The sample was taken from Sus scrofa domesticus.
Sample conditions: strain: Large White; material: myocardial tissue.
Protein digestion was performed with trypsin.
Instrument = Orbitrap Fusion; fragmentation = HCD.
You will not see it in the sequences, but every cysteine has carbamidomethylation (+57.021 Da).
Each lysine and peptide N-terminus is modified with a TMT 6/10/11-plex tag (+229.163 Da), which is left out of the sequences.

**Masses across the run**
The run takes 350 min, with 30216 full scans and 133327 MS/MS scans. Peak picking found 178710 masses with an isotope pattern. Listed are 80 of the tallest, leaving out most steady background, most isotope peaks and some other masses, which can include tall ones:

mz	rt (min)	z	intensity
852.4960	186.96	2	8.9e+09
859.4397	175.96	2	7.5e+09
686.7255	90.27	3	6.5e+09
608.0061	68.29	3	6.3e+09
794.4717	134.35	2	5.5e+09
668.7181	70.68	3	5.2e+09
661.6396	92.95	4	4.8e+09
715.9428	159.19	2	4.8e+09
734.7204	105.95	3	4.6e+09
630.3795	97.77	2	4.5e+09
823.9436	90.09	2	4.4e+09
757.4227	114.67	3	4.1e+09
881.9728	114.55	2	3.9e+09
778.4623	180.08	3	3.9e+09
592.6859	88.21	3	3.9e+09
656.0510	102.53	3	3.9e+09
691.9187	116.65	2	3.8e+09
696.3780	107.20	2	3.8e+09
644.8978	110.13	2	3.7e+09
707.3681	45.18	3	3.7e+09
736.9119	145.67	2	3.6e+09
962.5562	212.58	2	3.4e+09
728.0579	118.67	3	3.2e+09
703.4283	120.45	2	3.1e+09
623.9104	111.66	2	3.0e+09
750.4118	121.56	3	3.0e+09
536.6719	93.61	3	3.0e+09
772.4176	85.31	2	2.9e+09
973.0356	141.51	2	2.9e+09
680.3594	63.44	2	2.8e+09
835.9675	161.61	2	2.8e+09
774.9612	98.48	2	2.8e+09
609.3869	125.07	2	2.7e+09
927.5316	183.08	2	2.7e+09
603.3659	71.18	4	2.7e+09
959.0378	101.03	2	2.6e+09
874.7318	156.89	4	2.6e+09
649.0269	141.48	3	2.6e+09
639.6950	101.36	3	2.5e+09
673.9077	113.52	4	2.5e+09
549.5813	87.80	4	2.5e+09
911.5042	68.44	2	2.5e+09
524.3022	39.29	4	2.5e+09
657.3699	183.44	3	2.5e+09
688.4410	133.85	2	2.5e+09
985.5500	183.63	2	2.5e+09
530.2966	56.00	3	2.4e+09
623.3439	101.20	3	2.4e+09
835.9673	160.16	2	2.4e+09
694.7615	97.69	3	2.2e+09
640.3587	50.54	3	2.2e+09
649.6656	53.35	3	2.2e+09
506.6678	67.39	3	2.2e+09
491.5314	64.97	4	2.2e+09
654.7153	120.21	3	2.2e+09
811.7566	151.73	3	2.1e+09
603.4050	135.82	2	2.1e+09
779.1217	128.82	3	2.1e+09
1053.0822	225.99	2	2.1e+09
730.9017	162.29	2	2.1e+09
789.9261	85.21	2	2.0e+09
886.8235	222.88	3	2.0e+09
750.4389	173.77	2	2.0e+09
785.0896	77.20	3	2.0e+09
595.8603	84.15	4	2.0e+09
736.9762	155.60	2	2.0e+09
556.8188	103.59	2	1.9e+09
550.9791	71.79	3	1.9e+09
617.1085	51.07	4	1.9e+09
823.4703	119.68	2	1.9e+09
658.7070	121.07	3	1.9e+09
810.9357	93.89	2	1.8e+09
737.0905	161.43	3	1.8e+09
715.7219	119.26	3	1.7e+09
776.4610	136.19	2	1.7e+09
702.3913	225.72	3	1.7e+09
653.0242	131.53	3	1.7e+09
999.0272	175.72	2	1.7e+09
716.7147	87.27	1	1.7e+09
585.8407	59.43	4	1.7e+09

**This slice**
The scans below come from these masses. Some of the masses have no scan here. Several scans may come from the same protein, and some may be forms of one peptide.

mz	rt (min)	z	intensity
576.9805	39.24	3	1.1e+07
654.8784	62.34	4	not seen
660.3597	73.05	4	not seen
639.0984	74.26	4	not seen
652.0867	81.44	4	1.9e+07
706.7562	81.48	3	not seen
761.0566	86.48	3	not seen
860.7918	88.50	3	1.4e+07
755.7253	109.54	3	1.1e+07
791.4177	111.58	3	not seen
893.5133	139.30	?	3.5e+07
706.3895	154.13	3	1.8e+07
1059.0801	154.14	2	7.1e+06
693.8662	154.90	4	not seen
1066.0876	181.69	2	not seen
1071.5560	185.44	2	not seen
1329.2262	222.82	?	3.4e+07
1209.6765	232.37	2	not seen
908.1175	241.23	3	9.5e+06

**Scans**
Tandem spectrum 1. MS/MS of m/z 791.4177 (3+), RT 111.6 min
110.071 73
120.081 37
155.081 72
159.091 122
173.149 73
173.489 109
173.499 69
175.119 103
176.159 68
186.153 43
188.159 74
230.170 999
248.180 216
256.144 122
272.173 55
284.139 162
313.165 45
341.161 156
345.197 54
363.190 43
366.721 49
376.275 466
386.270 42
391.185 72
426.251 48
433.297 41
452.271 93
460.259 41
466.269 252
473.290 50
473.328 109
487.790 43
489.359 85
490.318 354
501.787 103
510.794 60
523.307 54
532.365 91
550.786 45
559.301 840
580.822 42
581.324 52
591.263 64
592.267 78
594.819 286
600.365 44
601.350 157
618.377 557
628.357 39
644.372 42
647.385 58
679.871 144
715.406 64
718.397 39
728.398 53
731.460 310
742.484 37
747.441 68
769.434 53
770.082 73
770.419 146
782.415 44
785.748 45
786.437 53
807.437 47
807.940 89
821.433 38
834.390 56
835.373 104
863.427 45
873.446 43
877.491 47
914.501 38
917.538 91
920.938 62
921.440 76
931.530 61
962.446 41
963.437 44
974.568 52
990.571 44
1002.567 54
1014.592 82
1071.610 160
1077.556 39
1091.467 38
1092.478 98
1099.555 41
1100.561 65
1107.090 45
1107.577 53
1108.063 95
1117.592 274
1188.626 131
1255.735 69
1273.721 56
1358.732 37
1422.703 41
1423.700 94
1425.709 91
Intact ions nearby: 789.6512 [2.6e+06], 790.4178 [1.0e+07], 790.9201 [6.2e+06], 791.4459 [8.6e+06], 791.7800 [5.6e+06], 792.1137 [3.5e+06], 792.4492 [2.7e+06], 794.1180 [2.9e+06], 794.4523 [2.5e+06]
Matched peaks:
mz,ion
230.17,tag ion
376.28,y1+
835.37,b5+
532.37,y3+
921.44,b12++ isotope
920.94,b12++
647.39,y4+
769.43,y10++
785.75,precursor-NH3+++
863.43,b11++
433.30,y2+
460.26,b2+
Sequence: TEMEDLMSSKDDVGK
How sure: toss-up
From: Myosin-9 (A0A480TYA2), if the peptide is right

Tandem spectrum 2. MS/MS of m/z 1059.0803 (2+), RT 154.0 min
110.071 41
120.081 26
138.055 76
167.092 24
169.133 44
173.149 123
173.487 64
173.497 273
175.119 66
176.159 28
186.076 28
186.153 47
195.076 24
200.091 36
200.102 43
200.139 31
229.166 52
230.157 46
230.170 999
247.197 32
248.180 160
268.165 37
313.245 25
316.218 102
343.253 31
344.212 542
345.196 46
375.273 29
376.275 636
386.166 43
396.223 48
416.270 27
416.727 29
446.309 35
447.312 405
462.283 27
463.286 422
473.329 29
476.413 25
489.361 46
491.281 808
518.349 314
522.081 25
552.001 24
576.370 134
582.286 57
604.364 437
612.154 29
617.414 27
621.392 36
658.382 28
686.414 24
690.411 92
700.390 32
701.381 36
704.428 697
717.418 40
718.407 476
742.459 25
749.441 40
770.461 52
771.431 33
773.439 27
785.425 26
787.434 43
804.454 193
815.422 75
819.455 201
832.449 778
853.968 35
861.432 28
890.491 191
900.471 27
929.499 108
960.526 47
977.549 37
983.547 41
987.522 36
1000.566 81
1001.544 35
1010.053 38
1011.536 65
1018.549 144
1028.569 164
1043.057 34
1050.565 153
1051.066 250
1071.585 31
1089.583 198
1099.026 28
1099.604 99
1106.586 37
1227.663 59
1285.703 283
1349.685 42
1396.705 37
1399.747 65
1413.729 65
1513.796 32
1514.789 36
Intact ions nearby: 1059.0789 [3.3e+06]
Matched peaks:
mz,ion
230.17,tag ion
491.28,b2+
832.45,b5+
704.43,y4+
376.28,y1+
344.21,b1+
718.41,b4+
604.36,b3+
463.29,a2+
447.31,y2+
518.35,y3+
1285.70,y10+
1051.07,precursor-NH3++ isotope
819.46,y5+
1089.58,y8+
804.45,a5+
890.49,y6+
1028.57,b7+
1050.57,precursor-NH3++
1018.55,y7+
576.37,a3+
929.50,b6+
316.22,a1+
1099.60,b8+
690.41,a4+
815.42,b5-NH3+
1011.54,b7-NH3+
1413.73,b11+
1399.75,y11+
1227.66,b9+
582.29,int. PVAQAD
396.22,int. PVAQ
386.17,int. AQAD
200.10,int. AQ
268.17,int. PVA
1396.71,b11-NH3+
1514.79,y12+ isotope
701.38,b4-NH3+
1513.80,y12+
1071.59,y8-H2O+
120.08,imm F
686.41,y4-H2O+
Sequence: NFINNPVAQADWAAK
How sure: near certain
From: a variant or close relative of Myosin-9 (A0A480TYA2)

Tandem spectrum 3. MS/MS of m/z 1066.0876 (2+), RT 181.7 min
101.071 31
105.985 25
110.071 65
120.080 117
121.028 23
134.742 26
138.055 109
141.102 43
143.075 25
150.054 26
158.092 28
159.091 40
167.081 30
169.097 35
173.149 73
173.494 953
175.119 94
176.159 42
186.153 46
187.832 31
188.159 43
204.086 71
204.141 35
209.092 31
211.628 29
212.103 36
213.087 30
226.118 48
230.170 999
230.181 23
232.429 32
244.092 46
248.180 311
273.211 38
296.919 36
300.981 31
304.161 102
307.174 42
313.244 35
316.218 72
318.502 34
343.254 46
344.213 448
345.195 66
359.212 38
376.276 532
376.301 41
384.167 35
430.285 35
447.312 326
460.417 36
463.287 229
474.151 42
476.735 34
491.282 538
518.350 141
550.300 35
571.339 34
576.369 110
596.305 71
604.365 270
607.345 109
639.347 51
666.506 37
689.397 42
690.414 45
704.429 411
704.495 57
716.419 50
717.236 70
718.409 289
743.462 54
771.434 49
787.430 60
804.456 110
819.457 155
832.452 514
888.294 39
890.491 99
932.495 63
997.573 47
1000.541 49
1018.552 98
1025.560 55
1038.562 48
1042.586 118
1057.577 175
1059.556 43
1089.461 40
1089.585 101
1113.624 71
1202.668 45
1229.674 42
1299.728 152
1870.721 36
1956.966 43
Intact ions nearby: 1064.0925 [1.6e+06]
Matched peaks:
mz,ion
230.17,tag ion
491.28,b2+
376.28,y1+
832.45,b5+
344.21,b1+
704.43,y4+
447.31,y2+
718.41,b4+
604.37,b3+
463.29,a2+
1057.58,precursor-NH3++
819.46,y5+
1299.73,y10+
518.35,y3+
1042.59,b7+
120.08,imm F
576.37,a3+
804.46,a5+
1089.59,y8+
890.49,y6+
1018.55,y7+
316.22,a1+
596.31,int. PLAQAD
1113.62,b8+
1025.56,b7-NH3+
1000.54,y7-H2O+
690.41,a4+
1202.67,y9+
159.09,imm W
212.10,int. NP
430.29,y2-NH3+
101.07,imm Q
Sequence: NFINNPLAQADWAAK
How sure: near certain
From: Myosin-9 (A0A480TYA2)

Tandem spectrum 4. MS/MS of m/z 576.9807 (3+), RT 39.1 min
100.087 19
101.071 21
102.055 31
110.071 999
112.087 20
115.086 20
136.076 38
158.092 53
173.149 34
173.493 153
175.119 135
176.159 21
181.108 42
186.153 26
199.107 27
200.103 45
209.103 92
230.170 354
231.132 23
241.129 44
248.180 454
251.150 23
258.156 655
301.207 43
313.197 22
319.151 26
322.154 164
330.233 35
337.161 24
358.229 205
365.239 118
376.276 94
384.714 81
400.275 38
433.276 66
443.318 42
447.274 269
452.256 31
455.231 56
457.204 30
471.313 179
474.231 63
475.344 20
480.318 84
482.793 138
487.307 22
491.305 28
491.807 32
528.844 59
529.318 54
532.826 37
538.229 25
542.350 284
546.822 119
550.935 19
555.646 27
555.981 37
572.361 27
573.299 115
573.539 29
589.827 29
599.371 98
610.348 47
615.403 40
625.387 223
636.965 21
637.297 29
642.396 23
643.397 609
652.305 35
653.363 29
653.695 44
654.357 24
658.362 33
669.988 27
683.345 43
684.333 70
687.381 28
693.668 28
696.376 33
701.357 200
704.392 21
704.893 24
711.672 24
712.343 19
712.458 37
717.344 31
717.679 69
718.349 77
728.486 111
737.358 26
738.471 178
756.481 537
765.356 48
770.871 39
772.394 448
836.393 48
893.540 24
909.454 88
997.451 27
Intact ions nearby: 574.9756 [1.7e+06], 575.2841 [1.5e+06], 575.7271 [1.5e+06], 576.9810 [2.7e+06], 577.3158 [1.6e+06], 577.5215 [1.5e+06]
Matched peaks:
mz,ion
110.07,imm H
258.16,y2-CH4SO+
643.40,b4+
756.48,b5+
772.39,y7-CH4SO+
230.17,tag ion
542.35,b3+
447.27,b6++
625.39,b4-H2O+
358.23,b1+
701.36,y6-CH4SO+
471.31,b2+
738.47,b5-H2O+
322.15,y2+
482.79,b7++
175.12,y1+
546.82,b8++
573.30,y5-CH4SO+
728.49,a5+
209.10,int. HA
909.45,y8-CH4SO+
474.23,y4-CH4SO+
158.09,y1-NH3+
765.36,y6+
836.39,y7+
200.10,int. AQ
181.11,int. HA-CO
443.32,a2+
615.40,a4+
555.98,precursor-CH4SO+++ isotope
330.23,a1+
637.30,y5+
555.65,precursor-CH4SO+++
319.15,y5++
538.23,y4+
893.54,b6+
704.89,b11++ isotope
337.16,int. HAQ
251.15,int. LH
704.39,b11++
101.07,imm Q
112.09,imm R-NH3
Sequence: QIATLHAQVTDM[Oxidation]R
How sure: near certain
From: Myosin-9 (A0A480TYA2)

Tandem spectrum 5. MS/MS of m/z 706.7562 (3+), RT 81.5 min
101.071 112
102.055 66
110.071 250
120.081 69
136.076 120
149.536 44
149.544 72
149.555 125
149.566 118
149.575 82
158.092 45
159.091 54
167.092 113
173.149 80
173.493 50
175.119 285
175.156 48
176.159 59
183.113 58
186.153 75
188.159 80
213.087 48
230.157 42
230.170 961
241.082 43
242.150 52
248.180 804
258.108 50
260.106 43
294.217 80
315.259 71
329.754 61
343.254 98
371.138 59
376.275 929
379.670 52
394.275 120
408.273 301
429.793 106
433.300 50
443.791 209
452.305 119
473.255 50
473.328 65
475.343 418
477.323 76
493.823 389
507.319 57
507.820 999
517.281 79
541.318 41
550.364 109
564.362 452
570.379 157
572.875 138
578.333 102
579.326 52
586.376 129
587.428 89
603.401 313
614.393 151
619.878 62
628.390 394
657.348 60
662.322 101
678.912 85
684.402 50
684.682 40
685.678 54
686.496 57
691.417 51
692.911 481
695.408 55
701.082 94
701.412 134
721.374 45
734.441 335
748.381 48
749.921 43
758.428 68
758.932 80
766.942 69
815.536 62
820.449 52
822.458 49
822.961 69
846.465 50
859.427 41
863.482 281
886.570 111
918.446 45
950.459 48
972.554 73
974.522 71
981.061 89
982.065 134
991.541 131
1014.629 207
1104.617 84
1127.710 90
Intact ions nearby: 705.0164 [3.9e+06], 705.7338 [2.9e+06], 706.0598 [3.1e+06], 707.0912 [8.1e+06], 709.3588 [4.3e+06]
Matched peaks:
mz,ion
507.82,b5++
230.17,tag ion
376.28,y1+
692.91,b8++
564.36,b6++
475.34,y2+
628.39,b7++
734.44,y4+
603.40,y3+
408.27,b3++
863.48,y5+
443.79,b4++
1014.63,b5+
701.41,precursor-NH3+++ isotope
991.54,y6+
586.38,y3-NH3+
101.07,imm Q
886.57,b4+
701.08,precursor-NH3+++
1127.71,b6+
587.43,b1+
1104.62,y7+
294.22,b1++
758.93,b9++ isotope
974.52,y6-NH3+
822.96,b10++ isotope
758.43,b9++
102.06,imm E
815.54,b3+
619.88,b7-NH3++
686.50,b2+
242.15,int. QL
258.11,int. QE
684.40,b8-NH3++
822.46,b10++
749.92,b9-NH3++
260.11,int. MQ
Sequence: KVEAQLQEMQVK
How sure: near certain
From: Myosin-9 (A0A480TYA2)

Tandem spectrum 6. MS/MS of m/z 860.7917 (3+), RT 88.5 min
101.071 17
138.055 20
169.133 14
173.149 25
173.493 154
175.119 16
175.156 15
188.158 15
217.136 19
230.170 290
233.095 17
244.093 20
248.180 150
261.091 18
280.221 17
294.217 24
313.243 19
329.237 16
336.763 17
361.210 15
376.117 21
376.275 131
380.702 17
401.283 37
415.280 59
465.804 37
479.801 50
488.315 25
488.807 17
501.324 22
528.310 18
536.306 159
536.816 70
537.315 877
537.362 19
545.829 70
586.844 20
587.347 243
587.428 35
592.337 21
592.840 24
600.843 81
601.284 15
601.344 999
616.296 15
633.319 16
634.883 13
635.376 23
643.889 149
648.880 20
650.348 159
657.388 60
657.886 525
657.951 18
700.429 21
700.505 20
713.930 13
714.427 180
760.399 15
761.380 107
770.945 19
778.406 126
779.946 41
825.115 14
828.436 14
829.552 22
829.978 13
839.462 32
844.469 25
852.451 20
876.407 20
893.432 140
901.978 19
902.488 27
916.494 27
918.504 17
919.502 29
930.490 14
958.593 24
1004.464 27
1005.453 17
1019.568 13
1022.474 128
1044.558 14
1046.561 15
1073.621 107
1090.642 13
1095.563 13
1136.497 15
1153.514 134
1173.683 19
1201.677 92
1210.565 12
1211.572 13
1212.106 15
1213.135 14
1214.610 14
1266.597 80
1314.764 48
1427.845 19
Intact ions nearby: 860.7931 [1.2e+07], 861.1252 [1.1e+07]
Matched peaks:
mz,ion
601.34,b6++
537.32,b5++
657.89,b7++
230.17,tag ion
714.43,b8++
650.35,y3+
536.31,y2+
893.43,y5+
1153.51,y7+
376.28,y1+
1022.47,y6+
778.41,y4+
1073.62,b5+
761.38,y4-NH3+
1201.68,b6+
1266.60,y8+
415.28,b3++
479.80,b4++
1314.76,b7+
779.95,b9++
587.43,b1+
902.49,b11++ isotope
1004.46,y6-H2O+
844.47,b10++
592.84,b6-H2O++ isotope
958.59,b4+
294.22,b1++
829.55,b3+
592.34,b6-H2O++
376.12,int. MED
700.51,b2+
876.41,y12++
244.09,int. DQ
648.88,b7-H2O++
901.98,b11++
1427.85,b8+
1173.68,a6+
770.95,b9-H2O++
261.09,int. ME
528.31,b5-H2O++
1005.45,y6-NH3+
101.07,imm Q
233.10,int. ME-CO
633.32,y3-NH3+
1136.50,y7-NH3+
760.40,y4-H2O+
Sequence: KLEEDQIIMEDQNCK
How sure: near certain
From: Myosin-9 (A0A480TYA2)

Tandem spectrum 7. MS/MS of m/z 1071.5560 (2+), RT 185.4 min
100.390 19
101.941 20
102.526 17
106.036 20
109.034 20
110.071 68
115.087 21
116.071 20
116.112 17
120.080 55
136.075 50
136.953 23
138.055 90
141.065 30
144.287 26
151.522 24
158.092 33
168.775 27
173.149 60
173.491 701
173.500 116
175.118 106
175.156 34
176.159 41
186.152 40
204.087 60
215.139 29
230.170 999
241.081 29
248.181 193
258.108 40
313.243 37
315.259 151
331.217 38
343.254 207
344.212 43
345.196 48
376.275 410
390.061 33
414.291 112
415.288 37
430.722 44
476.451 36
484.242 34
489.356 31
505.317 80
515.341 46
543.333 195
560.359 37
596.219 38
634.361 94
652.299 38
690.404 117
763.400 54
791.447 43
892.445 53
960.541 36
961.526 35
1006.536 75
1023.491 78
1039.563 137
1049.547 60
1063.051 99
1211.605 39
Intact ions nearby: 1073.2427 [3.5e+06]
Matched peaks:
mz,ion
230.17,tag ion
376.28,y1+
343.25,b1+
543.33,b3+
315.26,a1+
690.40,b4+
414.29,b2+
1063.05,precursor-NH3++
634.36,y3+
505.32,y2+
1023.49,y6+
1006.54,b7+
120.08,imm F
763.40,y4+
892.45,y5+
515.34,a3+
791.45,b5+
Sequence: IAEFTTNLMEEEEK
How sure: near certain
From: Myosin-9 (A0A480TYA2)

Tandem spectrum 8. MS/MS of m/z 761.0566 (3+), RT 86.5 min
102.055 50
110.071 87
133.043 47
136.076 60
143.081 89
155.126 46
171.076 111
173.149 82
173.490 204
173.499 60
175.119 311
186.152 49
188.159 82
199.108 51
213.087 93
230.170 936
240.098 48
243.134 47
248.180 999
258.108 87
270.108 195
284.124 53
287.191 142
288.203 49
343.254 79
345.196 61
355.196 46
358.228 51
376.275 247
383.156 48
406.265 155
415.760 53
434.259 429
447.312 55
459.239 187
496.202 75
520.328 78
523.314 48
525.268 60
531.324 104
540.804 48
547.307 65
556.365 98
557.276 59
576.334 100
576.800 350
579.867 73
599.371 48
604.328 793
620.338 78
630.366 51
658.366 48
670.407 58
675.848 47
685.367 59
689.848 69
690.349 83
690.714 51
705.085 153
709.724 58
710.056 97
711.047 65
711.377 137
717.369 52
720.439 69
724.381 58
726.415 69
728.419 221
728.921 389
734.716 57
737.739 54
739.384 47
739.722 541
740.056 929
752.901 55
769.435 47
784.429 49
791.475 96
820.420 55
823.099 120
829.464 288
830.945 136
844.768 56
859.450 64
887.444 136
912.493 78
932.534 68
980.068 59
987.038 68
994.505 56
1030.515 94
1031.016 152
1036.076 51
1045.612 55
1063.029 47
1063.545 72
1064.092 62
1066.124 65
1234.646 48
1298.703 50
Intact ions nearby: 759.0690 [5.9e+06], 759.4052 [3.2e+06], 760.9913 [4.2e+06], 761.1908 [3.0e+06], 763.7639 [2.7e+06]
Matched peaks:
mz,ion
230.17,tag ion
740.06,precursor-CH4SO+++ isotope
739.72,precursor-CH4SO+++
175.12,y1+
830.95,y13++
932.53,y6+
557.28,b3-CH4SO+
752.90,y11++
1045.61,y7+
102.06,imm E
523.31,y7++
133.04,imm C(cam)
Sequence: M[Oxidation]EDGVGCLELAEEAKR
How sure: very likely
From: Myosin-9 (A0A480TYA2)

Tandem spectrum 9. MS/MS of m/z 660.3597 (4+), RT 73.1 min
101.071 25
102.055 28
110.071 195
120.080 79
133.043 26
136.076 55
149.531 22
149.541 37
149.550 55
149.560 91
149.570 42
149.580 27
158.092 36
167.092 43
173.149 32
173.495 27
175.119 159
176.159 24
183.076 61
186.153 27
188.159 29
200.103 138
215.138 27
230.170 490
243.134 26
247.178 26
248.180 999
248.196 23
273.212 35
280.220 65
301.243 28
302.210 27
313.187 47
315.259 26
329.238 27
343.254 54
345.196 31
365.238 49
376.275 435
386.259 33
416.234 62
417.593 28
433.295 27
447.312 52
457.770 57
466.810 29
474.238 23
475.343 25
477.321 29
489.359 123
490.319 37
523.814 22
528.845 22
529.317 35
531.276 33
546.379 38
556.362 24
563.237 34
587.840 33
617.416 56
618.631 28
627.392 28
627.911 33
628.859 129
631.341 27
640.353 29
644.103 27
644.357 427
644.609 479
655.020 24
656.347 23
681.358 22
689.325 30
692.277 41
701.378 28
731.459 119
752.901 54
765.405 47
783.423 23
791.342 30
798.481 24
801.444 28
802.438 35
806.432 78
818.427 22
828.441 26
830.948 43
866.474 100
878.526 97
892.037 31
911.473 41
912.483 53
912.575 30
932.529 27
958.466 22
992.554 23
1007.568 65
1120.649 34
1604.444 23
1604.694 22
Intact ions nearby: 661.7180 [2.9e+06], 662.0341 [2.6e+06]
Compared with scan 8, this peptide measures about 357.26 Da heavier. Shared peaks include scan 8's y1+, y6+, y11++ and y13++.
Matched peaks:
mz,ion
230.17,tag ion
644.61,precursor-CH4SO++++ isotope
644.36,precursor-CH4SO++++
175.12,y1+
457.77,y6-H2O++
752.90,y11++
830.95,y13++
158.09,y1-NH3+
802.44,y12++
587.84,y8++
102.06,imm E
932.53,y6+
302.21,y3++
133.04,imm C(cam)
Sequence: KM[Oxidation]EDGVGCLELAEEAKR
How sure: very likely
From: Myosin-9 (A0A480TYA2)

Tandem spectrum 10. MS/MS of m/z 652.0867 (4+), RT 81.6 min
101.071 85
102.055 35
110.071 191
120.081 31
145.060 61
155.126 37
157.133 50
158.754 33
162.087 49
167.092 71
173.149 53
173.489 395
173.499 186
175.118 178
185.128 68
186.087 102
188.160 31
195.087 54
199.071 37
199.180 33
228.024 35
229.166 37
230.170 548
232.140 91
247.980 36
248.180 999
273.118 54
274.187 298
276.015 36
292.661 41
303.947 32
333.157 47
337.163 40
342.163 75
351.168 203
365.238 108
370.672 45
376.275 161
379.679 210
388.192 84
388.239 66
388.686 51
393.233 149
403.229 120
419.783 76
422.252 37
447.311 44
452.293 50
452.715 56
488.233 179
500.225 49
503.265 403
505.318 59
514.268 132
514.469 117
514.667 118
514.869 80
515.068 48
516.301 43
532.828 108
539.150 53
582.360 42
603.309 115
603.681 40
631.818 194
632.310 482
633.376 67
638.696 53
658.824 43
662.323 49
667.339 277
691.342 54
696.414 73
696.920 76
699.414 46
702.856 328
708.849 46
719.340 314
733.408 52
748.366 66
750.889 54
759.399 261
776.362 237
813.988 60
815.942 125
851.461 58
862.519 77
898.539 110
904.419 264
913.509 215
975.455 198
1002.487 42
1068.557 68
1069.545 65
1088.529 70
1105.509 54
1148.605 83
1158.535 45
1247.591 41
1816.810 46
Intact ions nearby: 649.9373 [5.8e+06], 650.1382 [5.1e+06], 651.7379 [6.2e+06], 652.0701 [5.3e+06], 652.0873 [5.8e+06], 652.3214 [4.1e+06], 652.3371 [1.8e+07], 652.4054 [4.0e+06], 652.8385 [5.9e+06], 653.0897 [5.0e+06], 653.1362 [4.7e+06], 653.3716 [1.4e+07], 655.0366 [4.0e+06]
Matched peaks: no ion series assigned
Sequence: none found

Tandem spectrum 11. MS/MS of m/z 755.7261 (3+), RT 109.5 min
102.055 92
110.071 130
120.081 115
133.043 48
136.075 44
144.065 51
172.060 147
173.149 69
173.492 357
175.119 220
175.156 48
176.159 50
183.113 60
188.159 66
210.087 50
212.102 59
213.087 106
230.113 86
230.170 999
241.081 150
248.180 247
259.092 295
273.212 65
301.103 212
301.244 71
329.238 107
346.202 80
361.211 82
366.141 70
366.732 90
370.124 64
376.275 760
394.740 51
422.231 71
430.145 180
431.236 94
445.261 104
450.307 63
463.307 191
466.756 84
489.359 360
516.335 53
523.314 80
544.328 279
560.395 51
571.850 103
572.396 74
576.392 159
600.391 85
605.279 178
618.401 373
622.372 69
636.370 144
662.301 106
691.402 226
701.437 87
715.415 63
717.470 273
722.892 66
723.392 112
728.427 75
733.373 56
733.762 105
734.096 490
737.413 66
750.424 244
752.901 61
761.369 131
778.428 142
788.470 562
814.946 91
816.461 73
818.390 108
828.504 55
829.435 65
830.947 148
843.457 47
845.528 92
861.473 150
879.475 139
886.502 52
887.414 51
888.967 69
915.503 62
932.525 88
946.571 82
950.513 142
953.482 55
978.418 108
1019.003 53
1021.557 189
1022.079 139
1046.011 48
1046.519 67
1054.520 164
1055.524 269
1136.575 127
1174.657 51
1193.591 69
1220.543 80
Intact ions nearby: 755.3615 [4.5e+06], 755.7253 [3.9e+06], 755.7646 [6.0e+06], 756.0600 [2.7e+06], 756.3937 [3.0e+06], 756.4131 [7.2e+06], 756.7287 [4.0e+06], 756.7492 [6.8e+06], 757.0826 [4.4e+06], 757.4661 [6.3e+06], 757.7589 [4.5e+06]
Relative to scan 8, this peptide measures about 15.99 Da lighter. The peaks in common include that scan's y1+, y7++, y11++ and y13++.
Matched peaks:
mz,ion
230.17,tag ion
175.12,y1+
605.28,b3+
830.95,y13++
761.37,b5+
978.42,b7+
818.39,b6+
662.30,b4+
102.06,imm E
366.73,y4++
361.21,b1+
1220.54,b9+
523.31,y7++
915.50,y6-NH3+
752.90,y11++
733.37,a5+
1174.66,y8+
133.04,imm C(cam)
Sequence: MEDGVGCLELAEEAKR
How sure: very likely
From: Myosin-9 (A0A480TYA2)
Probable co-eluting peptide: SQVFSTAADGQTQVEIK, charge 3, m/z 756.41; its peaks: y1+ 376.28, b2+ 445.26, y2+ 489.36, b3+ 544.33, y3+ 618.40, y4+ 717.47, b5+ 778.43, y5+ 845.53, b6+ 879.48, y6+ 946.57, b7+ 950.51, b8+ 1021.56, b9+ 1136.58, b10+ 1193.59

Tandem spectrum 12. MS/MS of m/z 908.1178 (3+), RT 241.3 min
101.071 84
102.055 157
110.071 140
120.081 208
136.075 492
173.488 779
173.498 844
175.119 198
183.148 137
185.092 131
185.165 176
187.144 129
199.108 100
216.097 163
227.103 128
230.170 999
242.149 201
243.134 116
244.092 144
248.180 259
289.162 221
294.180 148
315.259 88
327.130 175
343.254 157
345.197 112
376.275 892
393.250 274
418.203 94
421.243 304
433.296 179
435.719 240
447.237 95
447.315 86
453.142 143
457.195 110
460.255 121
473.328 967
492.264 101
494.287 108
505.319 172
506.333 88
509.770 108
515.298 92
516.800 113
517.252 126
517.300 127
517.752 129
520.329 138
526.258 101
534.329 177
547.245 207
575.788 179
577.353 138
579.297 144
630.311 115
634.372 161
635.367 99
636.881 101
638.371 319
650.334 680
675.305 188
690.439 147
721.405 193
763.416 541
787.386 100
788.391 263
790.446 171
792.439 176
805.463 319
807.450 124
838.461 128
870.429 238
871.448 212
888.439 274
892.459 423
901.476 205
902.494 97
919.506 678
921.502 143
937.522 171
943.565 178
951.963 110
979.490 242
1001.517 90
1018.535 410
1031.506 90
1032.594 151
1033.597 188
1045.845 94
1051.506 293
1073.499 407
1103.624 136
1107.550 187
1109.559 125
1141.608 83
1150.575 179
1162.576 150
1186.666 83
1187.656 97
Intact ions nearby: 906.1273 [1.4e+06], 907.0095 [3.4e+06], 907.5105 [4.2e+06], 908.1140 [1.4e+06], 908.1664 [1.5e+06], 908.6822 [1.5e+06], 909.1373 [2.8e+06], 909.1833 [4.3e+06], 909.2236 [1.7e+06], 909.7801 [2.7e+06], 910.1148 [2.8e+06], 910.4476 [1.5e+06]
Matched peaks:
mz,ion
230.17,tag ion
650.33,b4+
763.42,b5+
892.46,b6+
788.39,y6+
979.49,b7+
289.16,y2+
120.08,imm F
547.25,y4+
901.48,y7+
175.12,y1+
675.31,y5+
1107.55,b8+
102.06,imm E
579.30,b3+
630.31,y10++
345.20,b1+
492.26,b2+
418.20,y3+
101.07,imm Q
Sequence: DFSALESQLQDTQELLQEENR
How sure: near certain
From: Myosin-9 (A0A480TYA2)
Probable co-eluting peptide: ISFIDNIATLQLGSPEASNSGK, charge 3, m/z 907.50; its peaks: y1+ 376.28, y2+ 433.30, y3+ 520.33, b3+ 577.35, y4+ 634.37, b4+ 690.44, y5+ 721.41, y6+ 792.44, b5+ 805.46, b6+ 919.51, y8+ 1018.54, b7+ 1032.59, b8+ 1103.62

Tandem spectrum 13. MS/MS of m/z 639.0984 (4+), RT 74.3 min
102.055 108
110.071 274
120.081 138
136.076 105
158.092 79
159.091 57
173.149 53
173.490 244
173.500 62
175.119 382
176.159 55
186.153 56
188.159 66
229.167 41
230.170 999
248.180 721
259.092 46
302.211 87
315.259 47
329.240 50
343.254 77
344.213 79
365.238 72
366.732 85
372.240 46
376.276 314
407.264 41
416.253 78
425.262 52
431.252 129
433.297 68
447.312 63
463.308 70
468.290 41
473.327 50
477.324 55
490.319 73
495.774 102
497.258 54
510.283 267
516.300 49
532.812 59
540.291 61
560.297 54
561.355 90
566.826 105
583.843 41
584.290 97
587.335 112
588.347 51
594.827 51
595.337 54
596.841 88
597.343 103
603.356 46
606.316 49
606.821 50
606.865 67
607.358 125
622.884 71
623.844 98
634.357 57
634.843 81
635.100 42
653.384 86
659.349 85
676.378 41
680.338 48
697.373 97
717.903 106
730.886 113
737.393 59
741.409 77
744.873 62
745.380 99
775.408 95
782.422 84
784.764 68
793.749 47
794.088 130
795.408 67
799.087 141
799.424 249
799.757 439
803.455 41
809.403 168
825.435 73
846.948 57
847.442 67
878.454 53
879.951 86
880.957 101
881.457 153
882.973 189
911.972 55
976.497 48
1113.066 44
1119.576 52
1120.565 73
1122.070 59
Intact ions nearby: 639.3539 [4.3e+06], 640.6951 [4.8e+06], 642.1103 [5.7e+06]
Matched peaks:
mz,ion
230.17,tag ion
175.12,y1+
120.08,imm F
794.09,b14+++ isotope
431.25,b2+
102.06,imm E
717.90,b8++
597.34,b6++ isotope
495.77,y6++
745.38,y10++
596.84,b6++
302.21,y3++
653.38,b7++
659.35,y12+++
366.73,y4++
782.42,b9++
634.84,precursor-NH3++++
158.09,y1-NH3+
344.21,b1+
847.44,b10++ isotope
532.81,b5++
737.39,y14+++
846.95,b10++
497.26,y10+++
560.30,y7++
1119.58,y7+
793.75,b14+++
468.29,b4++
Sequence: NSFKEQLEEEEEAKR
How sure: near certain
From: Myosin-9 (A0A480TYA2)

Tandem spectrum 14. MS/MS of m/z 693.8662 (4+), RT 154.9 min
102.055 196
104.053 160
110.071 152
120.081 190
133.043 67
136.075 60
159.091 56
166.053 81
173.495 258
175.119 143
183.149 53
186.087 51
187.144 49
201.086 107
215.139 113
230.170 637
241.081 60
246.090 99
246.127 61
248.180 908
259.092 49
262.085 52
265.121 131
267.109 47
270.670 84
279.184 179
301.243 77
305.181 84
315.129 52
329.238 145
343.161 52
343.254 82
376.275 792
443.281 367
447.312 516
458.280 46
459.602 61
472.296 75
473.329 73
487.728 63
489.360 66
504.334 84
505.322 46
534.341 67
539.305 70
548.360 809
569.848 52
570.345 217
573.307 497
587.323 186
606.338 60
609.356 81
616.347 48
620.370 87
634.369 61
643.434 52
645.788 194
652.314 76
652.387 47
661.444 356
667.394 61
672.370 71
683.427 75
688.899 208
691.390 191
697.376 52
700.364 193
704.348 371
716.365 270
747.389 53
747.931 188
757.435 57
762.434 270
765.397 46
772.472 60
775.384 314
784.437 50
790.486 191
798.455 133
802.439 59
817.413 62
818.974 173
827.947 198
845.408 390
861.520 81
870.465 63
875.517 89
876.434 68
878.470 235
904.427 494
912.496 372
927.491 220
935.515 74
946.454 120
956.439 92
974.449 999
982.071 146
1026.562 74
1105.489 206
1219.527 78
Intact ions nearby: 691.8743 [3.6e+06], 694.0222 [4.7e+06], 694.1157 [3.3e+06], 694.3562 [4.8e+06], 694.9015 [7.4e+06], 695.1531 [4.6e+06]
Matched peaks:
mz,ion
376.28,y1+
230.17,tag ion
573.31,b3+
904.43,b6+
704.35,b4+
775.38,b5+
878.47,y13++
827.95,y12++
102.06,imm E
691.39,y10++
747.93,y11++
104.05,imm M
110.07,imm H
329.24,b1+
301.24,a1+
876.43,a6+
133.04,imm C(cam)
489.36,y2+
634.37,y9++
747.39,a5+
315.13,int. NEA
569.85,y8++
458.28,b2+
Sequence: VEDMAELTCLNEAS[Formyl]VLHNLK
How sure: likely
From: Myosin-9 (A0A480TYA2), if the peptide is right

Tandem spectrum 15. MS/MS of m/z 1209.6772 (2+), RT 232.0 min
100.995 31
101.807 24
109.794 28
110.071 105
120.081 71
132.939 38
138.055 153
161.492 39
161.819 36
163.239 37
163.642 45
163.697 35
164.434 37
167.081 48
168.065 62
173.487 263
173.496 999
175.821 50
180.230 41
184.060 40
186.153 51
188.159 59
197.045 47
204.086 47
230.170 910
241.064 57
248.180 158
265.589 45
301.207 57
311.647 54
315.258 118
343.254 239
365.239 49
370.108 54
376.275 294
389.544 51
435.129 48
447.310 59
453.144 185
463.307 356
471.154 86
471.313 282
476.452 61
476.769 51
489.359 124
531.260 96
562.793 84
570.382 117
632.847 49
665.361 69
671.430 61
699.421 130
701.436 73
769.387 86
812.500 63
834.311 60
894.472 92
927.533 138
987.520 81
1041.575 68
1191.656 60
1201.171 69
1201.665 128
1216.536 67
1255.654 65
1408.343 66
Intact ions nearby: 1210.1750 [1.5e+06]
Matched peaks:
mz,ion
230.17,tag ion
463.31,y2+
376.28,y1+
471.31,b2+
343.25,b1+
927.53,b6+
699.42,b4+
1201.67,precursor-NH3++ isotope
315.26,a1+
570.38,b3+
894.47,y6+
665.36,y4+
1201.17,precursor-NH3++
1041.58,b7+
812.50,b5+
671.43,a4+
Sequence: LQVELDNVTGLLTQSDSK
How sure: near certain
From: Myosin-9 (A0A480TYA2)

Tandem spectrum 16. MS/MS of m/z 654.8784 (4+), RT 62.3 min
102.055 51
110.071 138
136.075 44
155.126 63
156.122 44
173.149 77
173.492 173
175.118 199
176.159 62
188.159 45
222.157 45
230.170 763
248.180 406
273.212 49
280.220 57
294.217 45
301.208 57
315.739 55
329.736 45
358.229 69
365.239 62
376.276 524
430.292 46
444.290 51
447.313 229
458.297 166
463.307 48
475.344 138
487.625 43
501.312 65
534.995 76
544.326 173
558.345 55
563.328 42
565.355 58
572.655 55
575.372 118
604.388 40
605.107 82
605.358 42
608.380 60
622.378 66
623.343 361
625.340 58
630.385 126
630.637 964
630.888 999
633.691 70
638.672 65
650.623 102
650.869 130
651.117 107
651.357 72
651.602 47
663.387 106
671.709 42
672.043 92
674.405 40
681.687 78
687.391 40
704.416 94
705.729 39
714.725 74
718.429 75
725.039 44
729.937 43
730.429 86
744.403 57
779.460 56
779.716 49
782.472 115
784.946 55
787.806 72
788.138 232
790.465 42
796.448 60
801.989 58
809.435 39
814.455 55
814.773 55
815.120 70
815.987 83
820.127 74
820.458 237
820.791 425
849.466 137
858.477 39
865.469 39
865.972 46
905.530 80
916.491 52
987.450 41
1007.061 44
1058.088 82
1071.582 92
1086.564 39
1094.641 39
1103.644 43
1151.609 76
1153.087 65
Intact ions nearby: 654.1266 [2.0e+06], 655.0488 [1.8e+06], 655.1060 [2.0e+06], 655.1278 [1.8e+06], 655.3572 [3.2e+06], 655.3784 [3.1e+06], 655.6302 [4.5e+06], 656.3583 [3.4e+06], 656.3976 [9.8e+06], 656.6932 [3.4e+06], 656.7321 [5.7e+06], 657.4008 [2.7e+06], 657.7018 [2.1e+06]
Matched peaks:
mz,ion
230.17,tag ion
376.28,y1+
475.34,y2+
849.47,b11-NH3++
650.87,precursor-NH3++++ isotope
651.12,precursor-NH3++++ 2nd isotope
650.62,precursor-NH3++++
672.04,b14+++ isotope
1071.58,b15++
718.43,y4+
714.73,b15+++
633.69,b13+++
622.38,b7++
565.36,b6++
744.40,y11++
301.21,b1+
784.95,b10-NH3++
444.29,b4++
102.06,imm E
273.21,a1+
865.97,y13++ isotope
329.74,b2++
1007.06,b14++
671.71,b14+++
604.39,y3+
865.47,y13++
Sequence: AKQTLENERGELANEVK
How sure: near certain
From: Myosin-9 (A0A480TYA2)

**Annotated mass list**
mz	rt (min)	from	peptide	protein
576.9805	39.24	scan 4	QIATLHAQVTDM[Oxidation]R	Myosin-9 (A0A480TYA2)
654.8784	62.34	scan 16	AKQTLENERGELANEVK	Myosin-9 (A0A480TYA2)
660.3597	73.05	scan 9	KM[Oxidation]EDGVGCLELAEEAKR	Myosin-9 (A0A480TYA2)
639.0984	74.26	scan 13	NSFKEQLEEEEEAKR	Myosin-9 (A0A480TYA2)
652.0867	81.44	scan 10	unknown	-
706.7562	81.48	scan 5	KVEAQLQEMQVK	Myosin-9 (A0A480TYA2)
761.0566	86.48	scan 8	M[Oxidation]EDGVGCLELAEEAKR	Myosin-9 (A0A480TYA2)
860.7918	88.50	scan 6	KLEEDQIIMEDQNCK	Myosin-9 (A0A480TYA2)
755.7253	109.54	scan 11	MEDGVGCLELAEEAKR	Myosin-9 (A0A480TYA2)
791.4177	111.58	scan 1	TEMEDLMSSKDDVGK (only a guess)	Myosin-9 (A0A480TYA2), if the peptide is right
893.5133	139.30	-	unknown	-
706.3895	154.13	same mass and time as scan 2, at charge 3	NFINNPVAQADWAAK	a variant or close relative of Myosin-9 (A0A480TYA2)
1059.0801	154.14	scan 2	NFINNPVAQADWAAK	a variant or close relative of Myosin-9 (A0A480TYA2)
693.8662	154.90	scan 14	VEDMAELTCLNEAS[Formyl]VLHNLK (uncertain)	Myosin-9 (A0A480TYA2), if the peptide is right
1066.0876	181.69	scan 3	NFINNPLAQADWAAK	Myosin-9 (A0A480TYA2)
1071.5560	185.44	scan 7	IAEFTTNLMEEEEK	Myosin-9 (A0A480TYA2)
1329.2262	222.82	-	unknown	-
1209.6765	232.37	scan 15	LQVELDNVTGLLTQSDSK	Myosin-9 (A0A480TYA2)
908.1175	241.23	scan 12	DFSALESQLQDTQELLQEENR	Myosin-9 (A0A480TYA2)

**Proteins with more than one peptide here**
- Scans 2, 3, 4, 5, 6, 7, 8, 9, 11, 12, 13, 15 and 16: 12 peptides of Myosin-9 (A0A480TYA2) or of its close relatives. Scans 1 and 14 may belong here too.